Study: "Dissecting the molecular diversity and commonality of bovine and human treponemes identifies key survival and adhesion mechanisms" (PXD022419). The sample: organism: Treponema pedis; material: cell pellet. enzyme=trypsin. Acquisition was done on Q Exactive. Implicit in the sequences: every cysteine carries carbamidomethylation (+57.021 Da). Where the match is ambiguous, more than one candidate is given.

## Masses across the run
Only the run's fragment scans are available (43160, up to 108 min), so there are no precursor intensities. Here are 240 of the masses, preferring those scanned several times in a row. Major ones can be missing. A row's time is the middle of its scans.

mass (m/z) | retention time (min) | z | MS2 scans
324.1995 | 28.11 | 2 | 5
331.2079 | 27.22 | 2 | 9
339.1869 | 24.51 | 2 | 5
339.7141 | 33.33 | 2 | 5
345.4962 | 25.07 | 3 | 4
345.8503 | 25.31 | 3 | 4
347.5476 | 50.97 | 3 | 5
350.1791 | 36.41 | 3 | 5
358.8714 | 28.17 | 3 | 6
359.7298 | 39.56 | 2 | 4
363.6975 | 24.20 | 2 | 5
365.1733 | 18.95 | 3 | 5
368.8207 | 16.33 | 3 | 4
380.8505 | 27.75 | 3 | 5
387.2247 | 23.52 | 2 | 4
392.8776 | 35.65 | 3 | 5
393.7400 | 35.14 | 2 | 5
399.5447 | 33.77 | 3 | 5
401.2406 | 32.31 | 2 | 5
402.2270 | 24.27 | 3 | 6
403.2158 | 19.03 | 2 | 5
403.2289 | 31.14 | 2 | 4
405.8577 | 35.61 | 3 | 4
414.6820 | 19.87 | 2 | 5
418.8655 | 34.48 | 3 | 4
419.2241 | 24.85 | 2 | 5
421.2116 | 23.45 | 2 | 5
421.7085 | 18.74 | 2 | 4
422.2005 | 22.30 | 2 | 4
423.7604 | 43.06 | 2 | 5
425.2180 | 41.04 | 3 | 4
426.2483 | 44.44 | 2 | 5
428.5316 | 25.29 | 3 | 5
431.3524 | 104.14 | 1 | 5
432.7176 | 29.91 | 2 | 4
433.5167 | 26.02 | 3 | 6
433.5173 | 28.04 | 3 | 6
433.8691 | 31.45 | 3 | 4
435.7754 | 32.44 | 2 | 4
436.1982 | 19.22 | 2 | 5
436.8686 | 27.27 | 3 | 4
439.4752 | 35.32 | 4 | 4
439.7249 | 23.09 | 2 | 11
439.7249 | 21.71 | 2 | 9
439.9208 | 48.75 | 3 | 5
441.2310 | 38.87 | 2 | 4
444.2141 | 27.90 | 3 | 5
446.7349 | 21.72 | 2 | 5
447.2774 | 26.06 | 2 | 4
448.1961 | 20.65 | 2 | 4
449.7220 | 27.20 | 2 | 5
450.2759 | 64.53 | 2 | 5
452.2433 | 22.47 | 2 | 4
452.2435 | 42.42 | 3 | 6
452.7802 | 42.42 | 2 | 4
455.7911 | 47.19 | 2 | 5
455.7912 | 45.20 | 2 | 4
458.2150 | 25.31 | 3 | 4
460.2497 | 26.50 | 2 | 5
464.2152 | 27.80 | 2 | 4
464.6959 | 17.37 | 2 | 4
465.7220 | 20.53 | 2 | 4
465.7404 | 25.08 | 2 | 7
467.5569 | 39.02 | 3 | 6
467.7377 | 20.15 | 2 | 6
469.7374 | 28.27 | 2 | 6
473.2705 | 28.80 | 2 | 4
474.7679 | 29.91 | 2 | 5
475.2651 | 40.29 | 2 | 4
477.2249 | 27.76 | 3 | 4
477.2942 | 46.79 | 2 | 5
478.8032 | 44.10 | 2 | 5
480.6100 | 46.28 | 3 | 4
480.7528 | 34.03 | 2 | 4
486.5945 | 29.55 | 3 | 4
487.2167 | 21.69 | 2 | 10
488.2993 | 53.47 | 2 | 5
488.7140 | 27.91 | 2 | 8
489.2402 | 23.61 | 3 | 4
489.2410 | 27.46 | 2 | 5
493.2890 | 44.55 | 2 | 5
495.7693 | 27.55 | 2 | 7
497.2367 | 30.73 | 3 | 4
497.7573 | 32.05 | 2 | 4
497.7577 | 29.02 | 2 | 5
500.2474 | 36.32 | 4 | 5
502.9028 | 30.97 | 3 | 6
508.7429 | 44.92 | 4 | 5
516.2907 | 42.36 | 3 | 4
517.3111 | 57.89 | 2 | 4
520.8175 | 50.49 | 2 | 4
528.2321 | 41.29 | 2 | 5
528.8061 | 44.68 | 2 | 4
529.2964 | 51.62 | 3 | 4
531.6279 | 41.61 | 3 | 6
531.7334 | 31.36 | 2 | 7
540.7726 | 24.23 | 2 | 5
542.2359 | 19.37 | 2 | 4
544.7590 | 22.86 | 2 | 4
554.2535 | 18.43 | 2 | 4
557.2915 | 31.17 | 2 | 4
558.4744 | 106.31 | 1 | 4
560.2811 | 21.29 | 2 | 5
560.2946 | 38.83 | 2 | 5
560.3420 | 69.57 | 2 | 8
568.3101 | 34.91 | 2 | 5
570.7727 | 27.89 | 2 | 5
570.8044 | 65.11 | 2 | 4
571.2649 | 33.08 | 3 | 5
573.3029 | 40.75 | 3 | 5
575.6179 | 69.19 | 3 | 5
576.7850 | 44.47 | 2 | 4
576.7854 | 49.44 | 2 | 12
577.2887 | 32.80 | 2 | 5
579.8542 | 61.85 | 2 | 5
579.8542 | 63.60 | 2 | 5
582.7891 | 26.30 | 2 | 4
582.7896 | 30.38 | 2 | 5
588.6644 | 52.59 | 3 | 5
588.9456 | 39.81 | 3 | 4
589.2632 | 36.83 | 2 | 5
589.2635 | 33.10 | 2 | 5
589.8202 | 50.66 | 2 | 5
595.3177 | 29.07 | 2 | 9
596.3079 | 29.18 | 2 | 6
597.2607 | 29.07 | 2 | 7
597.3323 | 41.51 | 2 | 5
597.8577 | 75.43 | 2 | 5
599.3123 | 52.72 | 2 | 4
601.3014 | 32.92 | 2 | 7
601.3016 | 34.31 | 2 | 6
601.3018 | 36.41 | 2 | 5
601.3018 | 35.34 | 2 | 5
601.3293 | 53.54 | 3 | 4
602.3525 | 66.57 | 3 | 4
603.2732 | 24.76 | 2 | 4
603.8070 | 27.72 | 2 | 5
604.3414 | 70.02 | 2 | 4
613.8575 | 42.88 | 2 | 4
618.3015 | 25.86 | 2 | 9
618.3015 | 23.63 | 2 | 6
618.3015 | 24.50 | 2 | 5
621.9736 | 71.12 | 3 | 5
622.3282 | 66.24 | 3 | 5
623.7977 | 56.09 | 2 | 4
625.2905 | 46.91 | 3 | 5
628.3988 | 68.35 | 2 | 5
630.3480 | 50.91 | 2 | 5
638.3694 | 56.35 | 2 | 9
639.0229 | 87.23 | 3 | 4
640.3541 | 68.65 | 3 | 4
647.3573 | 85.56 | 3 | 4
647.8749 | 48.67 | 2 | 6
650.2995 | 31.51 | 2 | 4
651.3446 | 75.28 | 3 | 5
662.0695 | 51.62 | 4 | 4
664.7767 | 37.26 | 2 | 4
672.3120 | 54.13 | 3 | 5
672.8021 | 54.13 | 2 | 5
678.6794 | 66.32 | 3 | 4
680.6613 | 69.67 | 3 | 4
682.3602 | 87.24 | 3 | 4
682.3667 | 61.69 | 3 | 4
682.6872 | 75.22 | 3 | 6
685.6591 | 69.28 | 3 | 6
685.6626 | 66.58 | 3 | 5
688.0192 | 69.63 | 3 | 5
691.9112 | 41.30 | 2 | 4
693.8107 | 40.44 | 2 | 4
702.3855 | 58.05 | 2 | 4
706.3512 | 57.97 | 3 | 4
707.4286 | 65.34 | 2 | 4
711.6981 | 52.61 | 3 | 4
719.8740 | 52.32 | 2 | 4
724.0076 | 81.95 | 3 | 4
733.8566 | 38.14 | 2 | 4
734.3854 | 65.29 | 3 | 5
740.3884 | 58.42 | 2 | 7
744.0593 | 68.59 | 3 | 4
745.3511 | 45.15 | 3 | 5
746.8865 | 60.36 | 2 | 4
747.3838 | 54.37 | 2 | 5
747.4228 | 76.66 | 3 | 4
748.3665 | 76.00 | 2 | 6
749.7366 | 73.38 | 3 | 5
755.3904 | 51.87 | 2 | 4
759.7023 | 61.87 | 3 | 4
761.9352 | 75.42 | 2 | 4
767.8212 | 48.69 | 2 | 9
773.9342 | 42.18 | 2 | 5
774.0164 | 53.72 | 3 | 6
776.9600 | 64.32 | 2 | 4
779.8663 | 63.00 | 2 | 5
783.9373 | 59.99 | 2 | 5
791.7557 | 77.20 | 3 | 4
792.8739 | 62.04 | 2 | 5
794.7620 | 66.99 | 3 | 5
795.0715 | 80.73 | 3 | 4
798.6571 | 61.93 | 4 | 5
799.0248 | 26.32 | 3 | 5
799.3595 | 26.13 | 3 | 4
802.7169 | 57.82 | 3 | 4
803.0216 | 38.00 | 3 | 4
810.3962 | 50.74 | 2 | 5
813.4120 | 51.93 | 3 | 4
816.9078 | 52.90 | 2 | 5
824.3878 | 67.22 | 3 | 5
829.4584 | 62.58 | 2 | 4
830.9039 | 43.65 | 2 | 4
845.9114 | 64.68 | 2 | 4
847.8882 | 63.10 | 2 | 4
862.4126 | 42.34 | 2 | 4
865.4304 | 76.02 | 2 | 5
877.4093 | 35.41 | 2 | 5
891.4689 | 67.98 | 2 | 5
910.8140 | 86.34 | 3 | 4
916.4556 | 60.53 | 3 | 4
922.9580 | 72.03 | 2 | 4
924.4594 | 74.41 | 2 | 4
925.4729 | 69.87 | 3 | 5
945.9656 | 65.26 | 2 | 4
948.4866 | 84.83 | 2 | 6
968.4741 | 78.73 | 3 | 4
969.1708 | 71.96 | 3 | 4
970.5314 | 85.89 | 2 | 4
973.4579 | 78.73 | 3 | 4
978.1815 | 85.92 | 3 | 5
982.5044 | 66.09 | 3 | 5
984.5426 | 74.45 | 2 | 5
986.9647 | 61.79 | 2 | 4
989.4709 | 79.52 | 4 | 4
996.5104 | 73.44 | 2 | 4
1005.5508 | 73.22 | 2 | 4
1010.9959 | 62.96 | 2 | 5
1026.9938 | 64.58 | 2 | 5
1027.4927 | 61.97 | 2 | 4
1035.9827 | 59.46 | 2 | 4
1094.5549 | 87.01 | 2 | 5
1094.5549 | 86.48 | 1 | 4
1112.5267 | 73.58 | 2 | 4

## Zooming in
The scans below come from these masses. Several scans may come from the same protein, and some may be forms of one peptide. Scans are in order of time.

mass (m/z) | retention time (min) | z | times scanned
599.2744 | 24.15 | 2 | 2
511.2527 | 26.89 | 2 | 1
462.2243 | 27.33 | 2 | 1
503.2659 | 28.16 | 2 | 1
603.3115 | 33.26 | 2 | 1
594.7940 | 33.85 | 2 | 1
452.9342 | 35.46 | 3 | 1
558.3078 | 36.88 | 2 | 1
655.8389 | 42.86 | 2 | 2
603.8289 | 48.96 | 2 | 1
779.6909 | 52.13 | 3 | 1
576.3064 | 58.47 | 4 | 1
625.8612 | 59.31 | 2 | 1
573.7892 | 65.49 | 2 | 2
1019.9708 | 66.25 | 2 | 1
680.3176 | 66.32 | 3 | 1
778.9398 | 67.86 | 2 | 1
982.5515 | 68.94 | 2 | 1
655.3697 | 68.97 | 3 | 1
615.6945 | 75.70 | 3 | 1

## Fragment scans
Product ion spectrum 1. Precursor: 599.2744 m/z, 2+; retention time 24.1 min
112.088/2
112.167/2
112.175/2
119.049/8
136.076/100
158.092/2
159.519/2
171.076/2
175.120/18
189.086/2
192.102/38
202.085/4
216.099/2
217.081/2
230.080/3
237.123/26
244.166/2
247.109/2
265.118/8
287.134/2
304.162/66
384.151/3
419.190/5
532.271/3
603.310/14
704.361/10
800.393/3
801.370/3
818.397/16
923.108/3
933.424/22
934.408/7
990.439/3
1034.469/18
Fragment annotation: 175.120 [y1] | 304.162 [y2] | 419.190 [y3] | 532.271 [y4] | 603.310 [y5] | 704.361 [y6] | 818.397 [y7] | 933.424 [y8] | 1034.469 [y9] | 265.118 [b2] | 158.092 [y1-NH3] | 287.134 [y2-NH3] | 800.393 [y7-H2O] | 801.370 [y7-NH3] | 247.109 [b2-H2O] | 237.123 [a2] | 189.086 [int TD-CO] | 216.099 [int NT] | 217.081 [int TD] | 112.088 [imm. R-NH3] | 136.076 [imm. Y]
Top candidate: YTDNTALDER
Est. probability: 99%

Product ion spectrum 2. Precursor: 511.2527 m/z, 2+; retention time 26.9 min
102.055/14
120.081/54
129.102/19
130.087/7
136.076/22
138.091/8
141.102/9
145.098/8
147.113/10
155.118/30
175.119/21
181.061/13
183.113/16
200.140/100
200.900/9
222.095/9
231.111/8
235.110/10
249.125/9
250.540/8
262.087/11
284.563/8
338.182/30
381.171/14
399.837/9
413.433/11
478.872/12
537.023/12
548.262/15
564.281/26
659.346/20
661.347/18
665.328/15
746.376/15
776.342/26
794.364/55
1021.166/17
Fragment annotation: no ion series assigned
Top candidate: no peptide assigned

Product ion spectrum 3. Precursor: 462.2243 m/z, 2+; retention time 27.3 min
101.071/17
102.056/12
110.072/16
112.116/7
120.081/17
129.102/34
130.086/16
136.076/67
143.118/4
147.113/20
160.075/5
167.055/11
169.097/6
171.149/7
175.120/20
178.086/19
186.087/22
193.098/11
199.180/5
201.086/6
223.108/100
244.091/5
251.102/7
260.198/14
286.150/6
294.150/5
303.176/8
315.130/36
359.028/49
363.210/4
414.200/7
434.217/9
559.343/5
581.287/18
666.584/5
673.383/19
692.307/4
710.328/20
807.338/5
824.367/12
Fragment annotation: 175.120 [y1] | 303.176 [y2] | 434.217 [y3] | 581.287 [y4] | 710.328 [y5] | 824.367 [y6] | 286.150 [y2-NH3] | 692.307 [y5-H2O] | 807.338 [y6-NH3] | 101.071 [imm. Q] | 102.056 [imm. E] | 120.081 [imm. F]
Top candidate: VNEFMQR
Est. probability: 99%

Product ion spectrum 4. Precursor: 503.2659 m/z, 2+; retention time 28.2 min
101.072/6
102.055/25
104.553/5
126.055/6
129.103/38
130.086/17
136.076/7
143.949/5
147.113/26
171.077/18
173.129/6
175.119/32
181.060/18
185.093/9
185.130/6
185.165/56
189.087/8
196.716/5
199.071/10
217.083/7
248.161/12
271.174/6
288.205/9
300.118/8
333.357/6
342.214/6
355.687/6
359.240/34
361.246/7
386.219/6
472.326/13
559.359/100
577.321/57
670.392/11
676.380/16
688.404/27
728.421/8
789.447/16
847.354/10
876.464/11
Fragment annotation: 175.119 [y1] | 288.205 [y2] | 359.240 [y3] | 472.326 [y4] | 559.359 [y5] | 688.404 [y6] | 789.447 [y7] | 217.083 [b2] | 271.174 [y2-NH3] | 342.214 [y3-NH3] | 670.392 [y6-H2O] | 386.219 [y7-H2O++] | 199.071 [b2-H2O] | 300.118 [b3-H2O] | 102.055 [a1] | 189.087 [a2] | 185.130 [int IA]
Top candidate: ESTESIALR
Est. probability: 99%

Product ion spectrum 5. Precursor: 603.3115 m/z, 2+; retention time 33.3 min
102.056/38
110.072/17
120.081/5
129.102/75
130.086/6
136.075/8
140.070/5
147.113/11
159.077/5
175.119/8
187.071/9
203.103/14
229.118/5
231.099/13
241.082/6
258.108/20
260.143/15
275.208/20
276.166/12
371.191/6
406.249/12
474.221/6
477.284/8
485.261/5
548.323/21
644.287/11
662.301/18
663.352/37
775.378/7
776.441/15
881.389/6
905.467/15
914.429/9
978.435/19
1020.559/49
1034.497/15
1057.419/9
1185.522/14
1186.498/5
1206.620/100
Fragment annotation: no ion series assigned
Top candidate: no peptide assigned

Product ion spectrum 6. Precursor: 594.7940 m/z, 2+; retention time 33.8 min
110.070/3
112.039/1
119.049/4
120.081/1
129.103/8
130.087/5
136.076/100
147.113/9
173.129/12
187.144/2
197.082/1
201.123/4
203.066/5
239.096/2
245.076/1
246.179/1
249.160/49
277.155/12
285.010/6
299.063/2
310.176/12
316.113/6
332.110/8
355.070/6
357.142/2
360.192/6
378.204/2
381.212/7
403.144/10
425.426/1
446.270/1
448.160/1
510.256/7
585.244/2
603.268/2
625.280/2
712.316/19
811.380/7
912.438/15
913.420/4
Fragment annotation: 147.113 [y1] | 310.176 [y2] | 381.212 [y3] | 510.256 [y4] | 625.280 [y5] | 712.316 [y6] | 811.380 [y7] | 912.438 [y8] | 277.155 [b2] | 378.204 [b3] | 129.103 [y1-H2O] | 130.087 [y1-NH3] | 360.192 [b3-H2O] | 249.160 [a2] | 173.129 [int TV-CO] | 201.123 [int TV] | 203.066 [int SD] | 245.076 [int DE] | 316.113 [int DEA] | 332.110 [int SDE] | 403.144 [int SDEA] | 136.076 [imm. Y]
Top candidate: YLTVSDEAYK
Est. probability: 99%

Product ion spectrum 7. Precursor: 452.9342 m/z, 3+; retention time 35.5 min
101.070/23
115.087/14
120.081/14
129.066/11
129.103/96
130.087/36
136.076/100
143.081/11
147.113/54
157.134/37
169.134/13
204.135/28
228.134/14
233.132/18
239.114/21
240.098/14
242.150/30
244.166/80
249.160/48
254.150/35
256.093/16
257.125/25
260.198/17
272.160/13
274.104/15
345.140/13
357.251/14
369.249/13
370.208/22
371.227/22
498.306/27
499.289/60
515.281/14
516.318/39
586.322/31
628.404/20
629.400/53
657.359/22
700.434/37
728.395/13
Fragment annotation: 147.113 [y1] | 260.198 [y2] | 516.318 [y4] | 629.400 [y5] | 700.434 [y6] | 515.281 [b5] | 586.322 [b6] | 657.359 [b7] | 728.395 [b8] | 129.103 [y1-H2O] | 130.087 [y1-NH3] | 371.227 [y3-NH3] | 498.306 [y4-H2O] | 499.289 [y4-NH3] | 256.093 [int DSA-H2O] | 274.104 [int DSA] | 345.140 [int DSAA] | 370.208 [int LQQ] | 101.070 [imm. Q]
Top candidate: LKDSAAAALQQIK
Est. probability: 99%

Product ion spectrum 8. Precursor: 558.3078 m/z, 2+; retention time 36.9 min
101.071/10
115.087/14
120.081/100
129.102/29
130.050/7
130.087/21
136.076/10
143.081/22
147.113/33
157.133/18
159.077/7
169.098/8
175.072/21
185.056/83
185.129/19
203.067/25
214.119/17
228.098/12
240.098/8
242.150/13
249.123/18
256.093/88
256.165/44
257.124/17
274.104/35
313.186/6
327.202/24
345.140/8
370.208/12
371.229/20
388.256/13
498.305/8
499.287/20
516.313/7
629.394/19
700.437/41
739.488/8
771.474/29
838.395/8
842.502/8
Relative to scan 7, the neutral mass is about 241.18 Da lighter. Shared peaks include that scan's y1, y4, y5 and y6. Shifted by that mass: scan 7's b5 to 274.104 (b3 here), b6 to 345.140 (b4 here).
Fragment annotation: 147.113 [y1] | 388.256 [y3] | 516.313 [y4] | 629.394 [y5] | 700.437 [y6] | 771.474 [y7] | 842.502 [y8] | 203.067 [b2] | 274.104 [b3] | 345.140 [b4] | 129.102 [y1-H2O] | 130.087 [y1-NH3] | 371.229 [y3-NH3] | 498.305 [y4-H2O] | 499.287 [y4-NH3] | 185.056 [b2-H2O] | 256.093 [b3-H2O] | 175.072 [a2] | 115.087 [int AA-CO] | 143.081 [int AA] | 157.133 [int AL-CO] | 159.077 [int SA] | 185.129 [int AL] | 214.119 [int AAA] | 242.150 [int LQ] | 256.165 [int AAL] | 257.124 [int QQ] | 313.186 [int ALQ] | 327.202 [int AAAL] | 370.208 [int LQQ] | 101.071 [imm. Q]
Top candidate: DSAAAALQQIK
Est. probability: 99%

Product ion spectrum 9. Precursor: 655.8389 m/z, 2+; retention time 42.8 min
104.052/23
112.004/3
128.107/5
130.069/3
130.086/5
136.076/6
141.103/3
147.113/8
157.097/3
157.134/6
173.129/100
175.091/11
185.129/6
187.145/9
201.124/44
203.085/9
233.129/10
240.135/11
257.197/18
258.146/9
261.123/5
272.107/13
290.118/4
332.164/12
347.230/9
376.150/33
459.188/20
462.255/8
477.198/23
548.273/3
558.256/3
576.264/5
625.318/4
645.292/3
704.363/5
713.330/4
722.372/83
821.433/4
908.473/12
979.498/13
Fragment annotation: 147.113 [y1] | 347.230 [y3] | 462.255 [y4] | 625.318 [y5] | 722.372 [y6] | 821.433 [y7] | 908.473 [y8] | 979.498 [y9] | 201.124 [b2] | 332.164 [b3] | 130.086 [y1-NH3] | 704.363 [y6-H2O] | 173.129 [a2] | 175.091 [int MA-CO] | 203.085 [int MA] | 233.129 [int PY-CO] | 240.135 [int ASV-H2O] | 258.146 [int ASV] | 261.123 [int PY] | 272.107 [int MAS-H2O] | 290.118 [int MAS] | 376.150 [int PYD] | 477.198 [int PYDT] | 576.264 [int PYDTV] | 104.052 [imm. M] | 136.076 [imm. Y]
Top candidate: SIMASVPYDTVK
Est. probability: 99%

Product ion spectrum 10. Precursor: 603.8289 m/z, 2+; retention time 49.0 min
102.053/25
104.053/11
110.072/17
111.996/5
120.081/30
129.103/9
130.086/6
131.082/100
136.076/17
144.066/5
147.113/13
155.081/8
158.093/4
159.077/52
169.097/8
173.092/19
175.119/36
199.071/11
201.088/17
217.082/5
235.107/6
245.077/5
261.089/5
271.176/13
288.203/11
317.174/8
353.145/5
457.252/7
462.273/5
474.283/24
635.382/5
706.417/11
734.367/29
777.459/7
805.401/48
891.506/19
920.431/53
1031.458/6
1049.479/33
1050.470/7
Fragment annotation: 175.119 [y1] | 288.203 [y2] | 635.382 [y5] | 706.417 [y6] | 777.459 [y7] | 891.506 [y8] | 217.082 [b2] | 158.093 [y1-NH3] | 271.176 [y2-NH3] | 199.071 [b2-H2O] | 136.076 [imm. Y]
Top candidate: DTVNAAIAYIR
Est. probability: 99%
Apparently also in the isolation window: SAEDAMEWIR/2 at m/z 604.28, with 159.077 [b2] | 474.283 [y3] | 734.367 [y5] | 805.401 [y6] | 920.431 [y7]

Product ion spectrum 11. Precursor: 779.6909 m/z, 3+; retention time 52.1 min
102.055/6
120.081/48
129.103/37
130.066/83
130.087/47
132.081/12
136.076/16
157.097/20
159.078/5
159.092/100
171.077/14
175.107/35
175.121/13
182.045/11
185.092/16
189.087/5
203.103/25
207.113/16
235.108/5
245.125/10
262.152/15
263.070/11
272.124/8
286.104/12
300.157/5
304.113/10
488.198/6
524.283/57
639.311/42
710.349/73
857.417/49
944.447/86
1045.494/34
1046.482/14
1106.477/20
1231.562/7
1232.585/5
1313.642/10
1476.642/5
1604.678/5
Fragment annotation: 175.121 [y1] | 262.152 [y2] | 524.283 [y4] | 639.311 [y5] | 710.349 [y6] | 857.417 [y7] | 944.447 [y8] | 1045.494 [y9] | 1604.678 [y13] | 203.103 [b2] | 1106.477 [b10] | 245.125 [y2-NH3] | 185.092 [b2-H2O] | 272.124 [b3-H2O] | 488.198 [b5-H2O] | 175.107 [a2] | 171.077 [int TS-H2O] | 189.087 [int TS] | 207.113 [int SF-CO] | 235.108 [int SF] | 286.104 [int SSE-H2O] | 304.113 [int SSE] | 102.055 [imm. E] | 120.081 [imm. F] | 136.076 [imm. Y] | 159.092 [imm. W]
Top candidate: TTSSEVKEDEWTSFADYVSR
Est. probability: 99%

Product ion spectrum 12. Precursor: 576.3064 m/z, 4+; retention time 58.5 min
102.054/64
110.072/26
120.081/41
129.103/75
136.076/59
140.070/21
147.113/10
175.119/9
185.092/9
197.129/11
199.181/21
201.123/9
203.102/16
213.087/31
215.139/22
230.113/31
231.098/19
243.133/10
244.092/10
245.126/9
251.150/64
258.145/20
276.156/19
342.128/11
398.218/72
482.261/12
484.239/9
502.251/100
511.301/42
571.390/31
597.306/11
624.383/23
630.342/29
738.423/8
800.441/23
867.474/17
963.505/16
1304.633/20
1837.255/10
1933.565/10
Fragment annotation: 147.113 [y1] | 276.156 [y2] | 203.102 [y3++] | 502.251 [y4] | 630.342 [y5] | 800.441 [y7] | 963.505 [y8] | 482.261 [y8++] | 597.306 [y10++] | 251.150 [b2] | 398.218 [b3] | 511.301 [b4] | 624.383 [b5] | 738.423 [b6] | 867.474 [b7] | 129.103 [y1-H2O] | 258.145 [y2-H2O] | 484.239 [y4-H2O] | 1304.633 [y11-H2O] | 213.087 [int ET-H2O] | 215.139 [int EI-CO] | 231.098 [int ET] | 243.133 [int EI] | 244.092 [int NE] | 102.054 [imm. E] | 110.072 [imm. H] | 120.081 [imm. F] | 136.076 [imm. Y]
Top candidate: LHFLLNEIETEYGIKPEEK
Est. probability: 99%

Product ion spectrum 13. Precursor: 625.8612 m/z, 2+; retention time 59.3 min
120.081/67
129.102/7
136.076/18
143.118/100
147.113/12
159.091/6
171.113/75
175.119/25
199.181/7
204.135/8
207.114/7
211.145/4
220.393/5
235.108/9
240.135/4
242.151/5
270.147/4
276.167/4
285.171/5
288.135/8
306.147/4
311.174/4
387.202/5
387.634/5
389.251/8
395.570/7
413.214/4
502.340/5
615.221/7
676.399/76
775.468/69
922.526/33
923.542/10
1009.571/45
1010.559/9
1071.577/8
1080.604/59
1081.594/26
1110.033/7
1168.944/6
Fragment annotation: 175.119 [y1] | 276.167 [y2] | 389.251 [y3] | 502.340 [y4] | 676.399 [y6] | 775.468 [y7] | 1009.571 [y9] | 1080.604 [y10] | 171.113 [b2] | 242.151 [b3] | 311.174 [b4-H2O] | 143.118 [a2] | 207.114 [int SF-CO] | 235.108 [int SF] | 288.135 [int ASF-H2O] | 306.147 [int ASF] | 120.081 [imm. F]
Top candidate: AVASFVSSLLTR
Est. probability: 99%

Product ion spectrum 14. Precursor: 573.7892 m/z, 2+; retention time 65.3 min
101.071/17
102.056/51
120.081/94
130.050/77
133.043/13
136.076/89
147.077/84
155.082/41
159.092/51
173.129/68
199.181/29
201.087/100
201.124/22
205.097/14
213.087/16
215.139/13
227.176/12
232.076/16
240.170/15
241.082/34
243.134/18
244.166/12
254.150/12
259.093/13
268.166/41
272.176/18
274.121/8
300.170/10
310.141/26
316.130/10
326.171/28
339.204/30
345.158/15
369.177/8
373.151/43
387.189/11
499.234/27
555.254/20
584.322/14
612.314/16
Fragment annotation: 201.124 [b2] | 387.189 [b4] | 201.087 [y2-H2O] | 369.177 [b4-H2O] | 555.254 [b5-H2O] | 173.129 [a2] | 373.151 [int GEW] | 102.056 [imm. E] | 159.092 [imm. W]
Top candidate: TVGEWIIEEA
Est. probability: 60%
Other contenders: something else (prob. 40%)

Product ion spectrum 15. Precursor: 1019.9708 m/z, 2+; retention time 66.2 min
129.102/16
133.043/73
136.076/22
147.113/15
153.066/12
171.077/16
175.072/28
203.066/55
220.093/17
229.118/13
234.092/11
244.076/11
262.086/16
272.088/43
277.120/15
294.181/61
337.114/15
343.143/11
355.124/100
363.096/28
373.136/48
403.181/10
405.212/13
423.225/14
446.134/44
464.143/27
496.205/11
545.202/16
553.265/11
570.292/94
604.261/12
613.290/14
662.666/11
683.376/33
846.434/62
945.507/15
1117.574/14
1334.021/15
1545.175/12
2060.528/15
Fragment annotation: 147.113 [y1] | 294.181 [y2] | 423.225 [y3] | 570.292 [y4] | 683.376 [y5] | 846.434 [y6] | 945.507 [y7] | 203.066 [b2] | 363.096 [b3] | 464.143 [b4] | 129.102 [y1-H2O] | 405.212 [y3-H2O] | 553.265 [y4-NH3] | 446.134 [b4-H2O] | 545.202 [b5-H2O] | 175.072 [a2] | 229.118 [int VE] | 234.092 [int CT-CO] | 244.076 [int CT-H2O] | 262.086 [int CT] | 277.120 [int FE] | 403.181 [int TETA] | 133.043 [imm. C(cam)] | 136.076 [imm. Y]
Top candidate: SDCTVETETAVYIFEFK
Est. probability: 99%

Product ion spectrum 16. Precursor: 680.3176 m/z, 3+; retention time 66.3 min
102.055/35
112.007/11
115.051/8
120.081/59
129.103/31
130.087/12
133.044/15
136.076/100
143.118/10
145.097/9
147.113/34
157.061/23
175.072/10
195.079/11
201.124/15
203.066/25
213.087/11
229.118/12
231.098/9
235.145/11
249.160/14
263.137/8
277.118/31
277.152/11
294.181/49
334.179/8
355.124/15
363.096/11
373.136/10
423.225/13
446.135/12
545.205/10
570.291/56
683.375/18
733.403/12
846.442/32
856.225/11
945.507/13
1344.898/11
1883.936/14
Same neutral mass as scan 15, in a different charge state and at about the same time. Recurring here: scan 15's b3, y1, y2, y3, y4, y5, y6 and y7.
Fragment annotation: 147.113 [y1] | 294.181 [y2] | 423.225 [y3] | 570.291 [y4] | 683.375 [y5] | 846.442 [y6] | 945.507 [y7] | 203.066 [b2] | 363.096 [b3] | 129.103 [y1-H2O] | 130.087 [y1-NH3] | 277.152 [y2-NH3] | 446.135 [b4-H2O] | 545.205 [b5-H2O] | 175.072 [a2] | 201.124 [int TV] | 213.087 [int ET-H2O] | 229.118 [int VE] | 231.098 [int ET] | 235.145 [int VY-CO] | 263.137 [int VY] | 277.118 [int FE] | 102.055 [imm. E] | 120.081 [imm. F] | 133.044 [imm. C(cam)] | 136.076 [imm. Y]
Top candidate: SDCTVETETAVYIFEFK
Est. probability: 99%

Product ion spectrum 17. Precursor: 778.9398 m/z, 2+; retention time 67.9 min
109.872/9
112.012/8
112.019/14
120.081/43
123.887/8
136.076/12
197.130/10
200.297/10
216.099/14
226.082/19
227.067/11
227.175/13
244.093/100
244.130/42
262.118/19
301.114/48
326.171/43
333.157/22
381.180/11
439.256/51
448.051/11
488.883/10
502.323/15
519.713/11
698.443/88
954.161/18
Fragment annotation: 502.323 [y4] | 698.443 [y6] | 244.093 [b2] | 301.114 [b3] | 226.082 [b2-H2O] | 227.067 [b2-NH3] | 216.099 [a2] | 197.130 [int PV] | 227.175 [int LL] | 262.118 [int NF] | 326.171 [int PVE] | 333.157 [int NFA] | 439.256 [int IPVE] | 120.081 [imm. F]
Top candidate: NEGINFAIPVELLK
Est. probability: 90%

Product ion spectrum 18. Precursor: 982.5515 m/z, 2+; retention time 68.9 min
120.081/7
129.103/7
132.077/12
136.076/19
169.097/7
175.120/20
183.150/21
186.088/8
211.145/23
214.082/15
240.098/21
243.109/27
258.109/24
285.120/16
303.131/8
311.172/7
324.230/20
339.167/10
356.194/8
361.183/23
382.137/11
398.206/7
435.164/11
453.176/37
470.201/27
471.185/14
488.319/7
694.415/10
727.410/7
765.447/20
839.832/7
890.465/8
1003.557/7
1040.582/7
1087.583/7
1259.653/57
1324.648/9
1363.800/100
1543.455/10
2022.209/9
Fragment annotation: 694.415 [y6] | 765.447 [y7] | 1040.582 [y9] | 1363.800 [y12] | 186.088 [b2] | 129.103 [y1-H2O] | 470.201 [b6-H2O] | 471.185 [b6-NH3] | 303.131 [int SGSA] | 324.230 [int IPI] | 120.081 [imm. F] | 136.076 [imm. Y]
Top candidate: ANSGSAIPILFQAGYLTIK
Est. probability: 90%

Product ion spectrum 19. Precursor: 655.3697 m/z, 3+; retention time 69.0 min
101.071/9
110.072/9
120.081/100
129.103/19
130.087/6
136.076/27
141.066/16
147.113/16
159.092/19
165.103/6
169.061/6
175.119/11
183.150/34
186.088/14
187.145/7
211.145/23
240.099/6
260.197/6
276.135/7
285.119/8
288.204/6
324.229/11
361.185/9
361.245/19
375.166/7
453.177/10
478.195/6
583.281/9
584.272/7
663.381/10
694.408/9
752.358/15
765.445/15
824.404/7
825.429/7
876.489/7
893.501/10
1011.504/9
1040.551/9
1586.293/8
Same neutral mass as scan 18, at another charge and at about the same time. The peaks in common include that scan's b2, y6 and y7.
Fragment annotation: 147.113 [y1] | 260.197 [y2] | 361.245 [y3] | 694.408 [y6] | 765.445 [y7] | 893.501 [y8] | 186.088 [b2] | 129.103 [y1-H2O] | 130.087 [y1-NH3] | 876.489 [y8-NH3] | 169.061 [b2-NH3] | 583.281 [b7-H2O] | 584.272 [b7-NH3] | 183.150 [int IP-CO] | 211.145 [int IP] | 276.135 [int FQ] | 324.229 [int IPI] | 101.071 [imm. Q] | 120.081 [imm. F] | 136.076 [imm. Y]
Top candidate: ANSGSAIPILFQAGYLTIK
Est. probability: 90%

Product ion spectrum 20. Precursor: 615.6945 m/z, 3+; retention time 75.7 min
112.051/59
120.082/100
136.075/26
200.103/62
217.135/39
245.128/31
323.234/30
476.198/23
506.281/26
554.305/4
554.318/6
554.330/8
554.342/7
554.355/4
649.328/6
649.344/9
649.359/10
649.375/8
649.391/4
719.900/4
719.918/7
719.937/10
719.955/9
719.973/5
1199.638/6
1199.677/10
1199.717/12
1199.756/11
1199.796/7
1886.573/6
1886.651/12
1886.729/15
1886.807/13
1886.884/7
Fragment annotation: no ion series assigned
Top candidate: none found

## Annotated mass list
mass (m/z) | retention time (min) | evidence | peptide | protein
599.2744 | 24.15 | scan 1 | YTDNTALDER | ATPase AAA (S5ZU87)
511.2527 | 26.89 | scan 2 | unlabelled | -
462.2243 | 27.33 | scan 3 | VNEFMQR | ATPase AAA (S5ZU87)
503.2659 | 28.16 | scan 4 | ESTESIALR | ATPase AAA (S5ZU87)
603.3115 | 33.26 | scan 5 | unlabelled | -
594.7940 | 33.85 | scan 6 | YLTVSDEAYK | htpG
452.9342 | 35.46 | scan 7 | LKDSAAAALQQIK | ATPase AAA (S5ZU87)
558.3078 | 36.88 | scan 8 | DSAAAALQQIK | ATPase AAA (S5ZU87)
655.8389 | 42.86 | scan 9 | SIMASVPYDTVK | ATPase AAA (S5ZU87)
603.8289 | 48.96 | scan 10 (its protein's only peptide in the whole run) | DTVNAAIAYIR | HEAT repeat-containing PBS lyase (S6A7Y4) (rests on one peptide)
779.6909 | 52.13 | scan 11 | TTSSEVKEDEWTSFADYVSR | htpG
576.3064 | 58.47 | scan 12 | LHFLLNEIETEYGIKPEEK | ATPase AAA (S5ZU87)
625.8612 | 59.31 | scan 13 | AVASFVSSLLTR | ispF
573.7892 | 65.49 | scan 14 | TVGEWIIEEA (uncertain) | ATPase AAA (S5ZU87), if the peptide is right
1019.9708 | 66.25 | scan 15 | SDCTVETETAVYIFEFK | ATPase AAA (S5ZU87)
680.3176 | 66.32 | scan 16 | SDCTVETETAVYIFEFK | ATPase AAA (S5ZU87)
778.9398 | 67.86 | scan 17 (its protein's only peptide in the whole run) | NEGINFAIPVELLK | Trypsin domain/PDZ (S6A2I4) (rests on one peptide)
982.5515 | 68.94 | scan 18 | ANSGSAIPILFQAGYLTIK | ATPase AAA (S5ZU87)
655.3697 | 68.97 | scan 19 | ANSGSAIPILFQAGYLTIK | ATPase AAA (S5ZU87)
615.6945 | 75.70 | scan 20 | unlabelled | -

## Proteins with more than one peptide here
- Scans 1, 3, 4, 7, 8, 9, 12, 15, 16, 18 and 19: 9 peptides of ATPase AAA (TPE_1255, S5ZU87, Treponema pedis). These scans cover residues 100-128, 336-354, 408-414, 417-428, 430-438 and 468-497 of its 534 residues. Scan 14 may belong here too.
- Scans 6 and 11: 2 peptides of Chaperone protein HtpG (htpG, A0A0B7GZ45, Treponema phagedenis). These scans cover residues 45-54 and 416-435 of its 638 residues.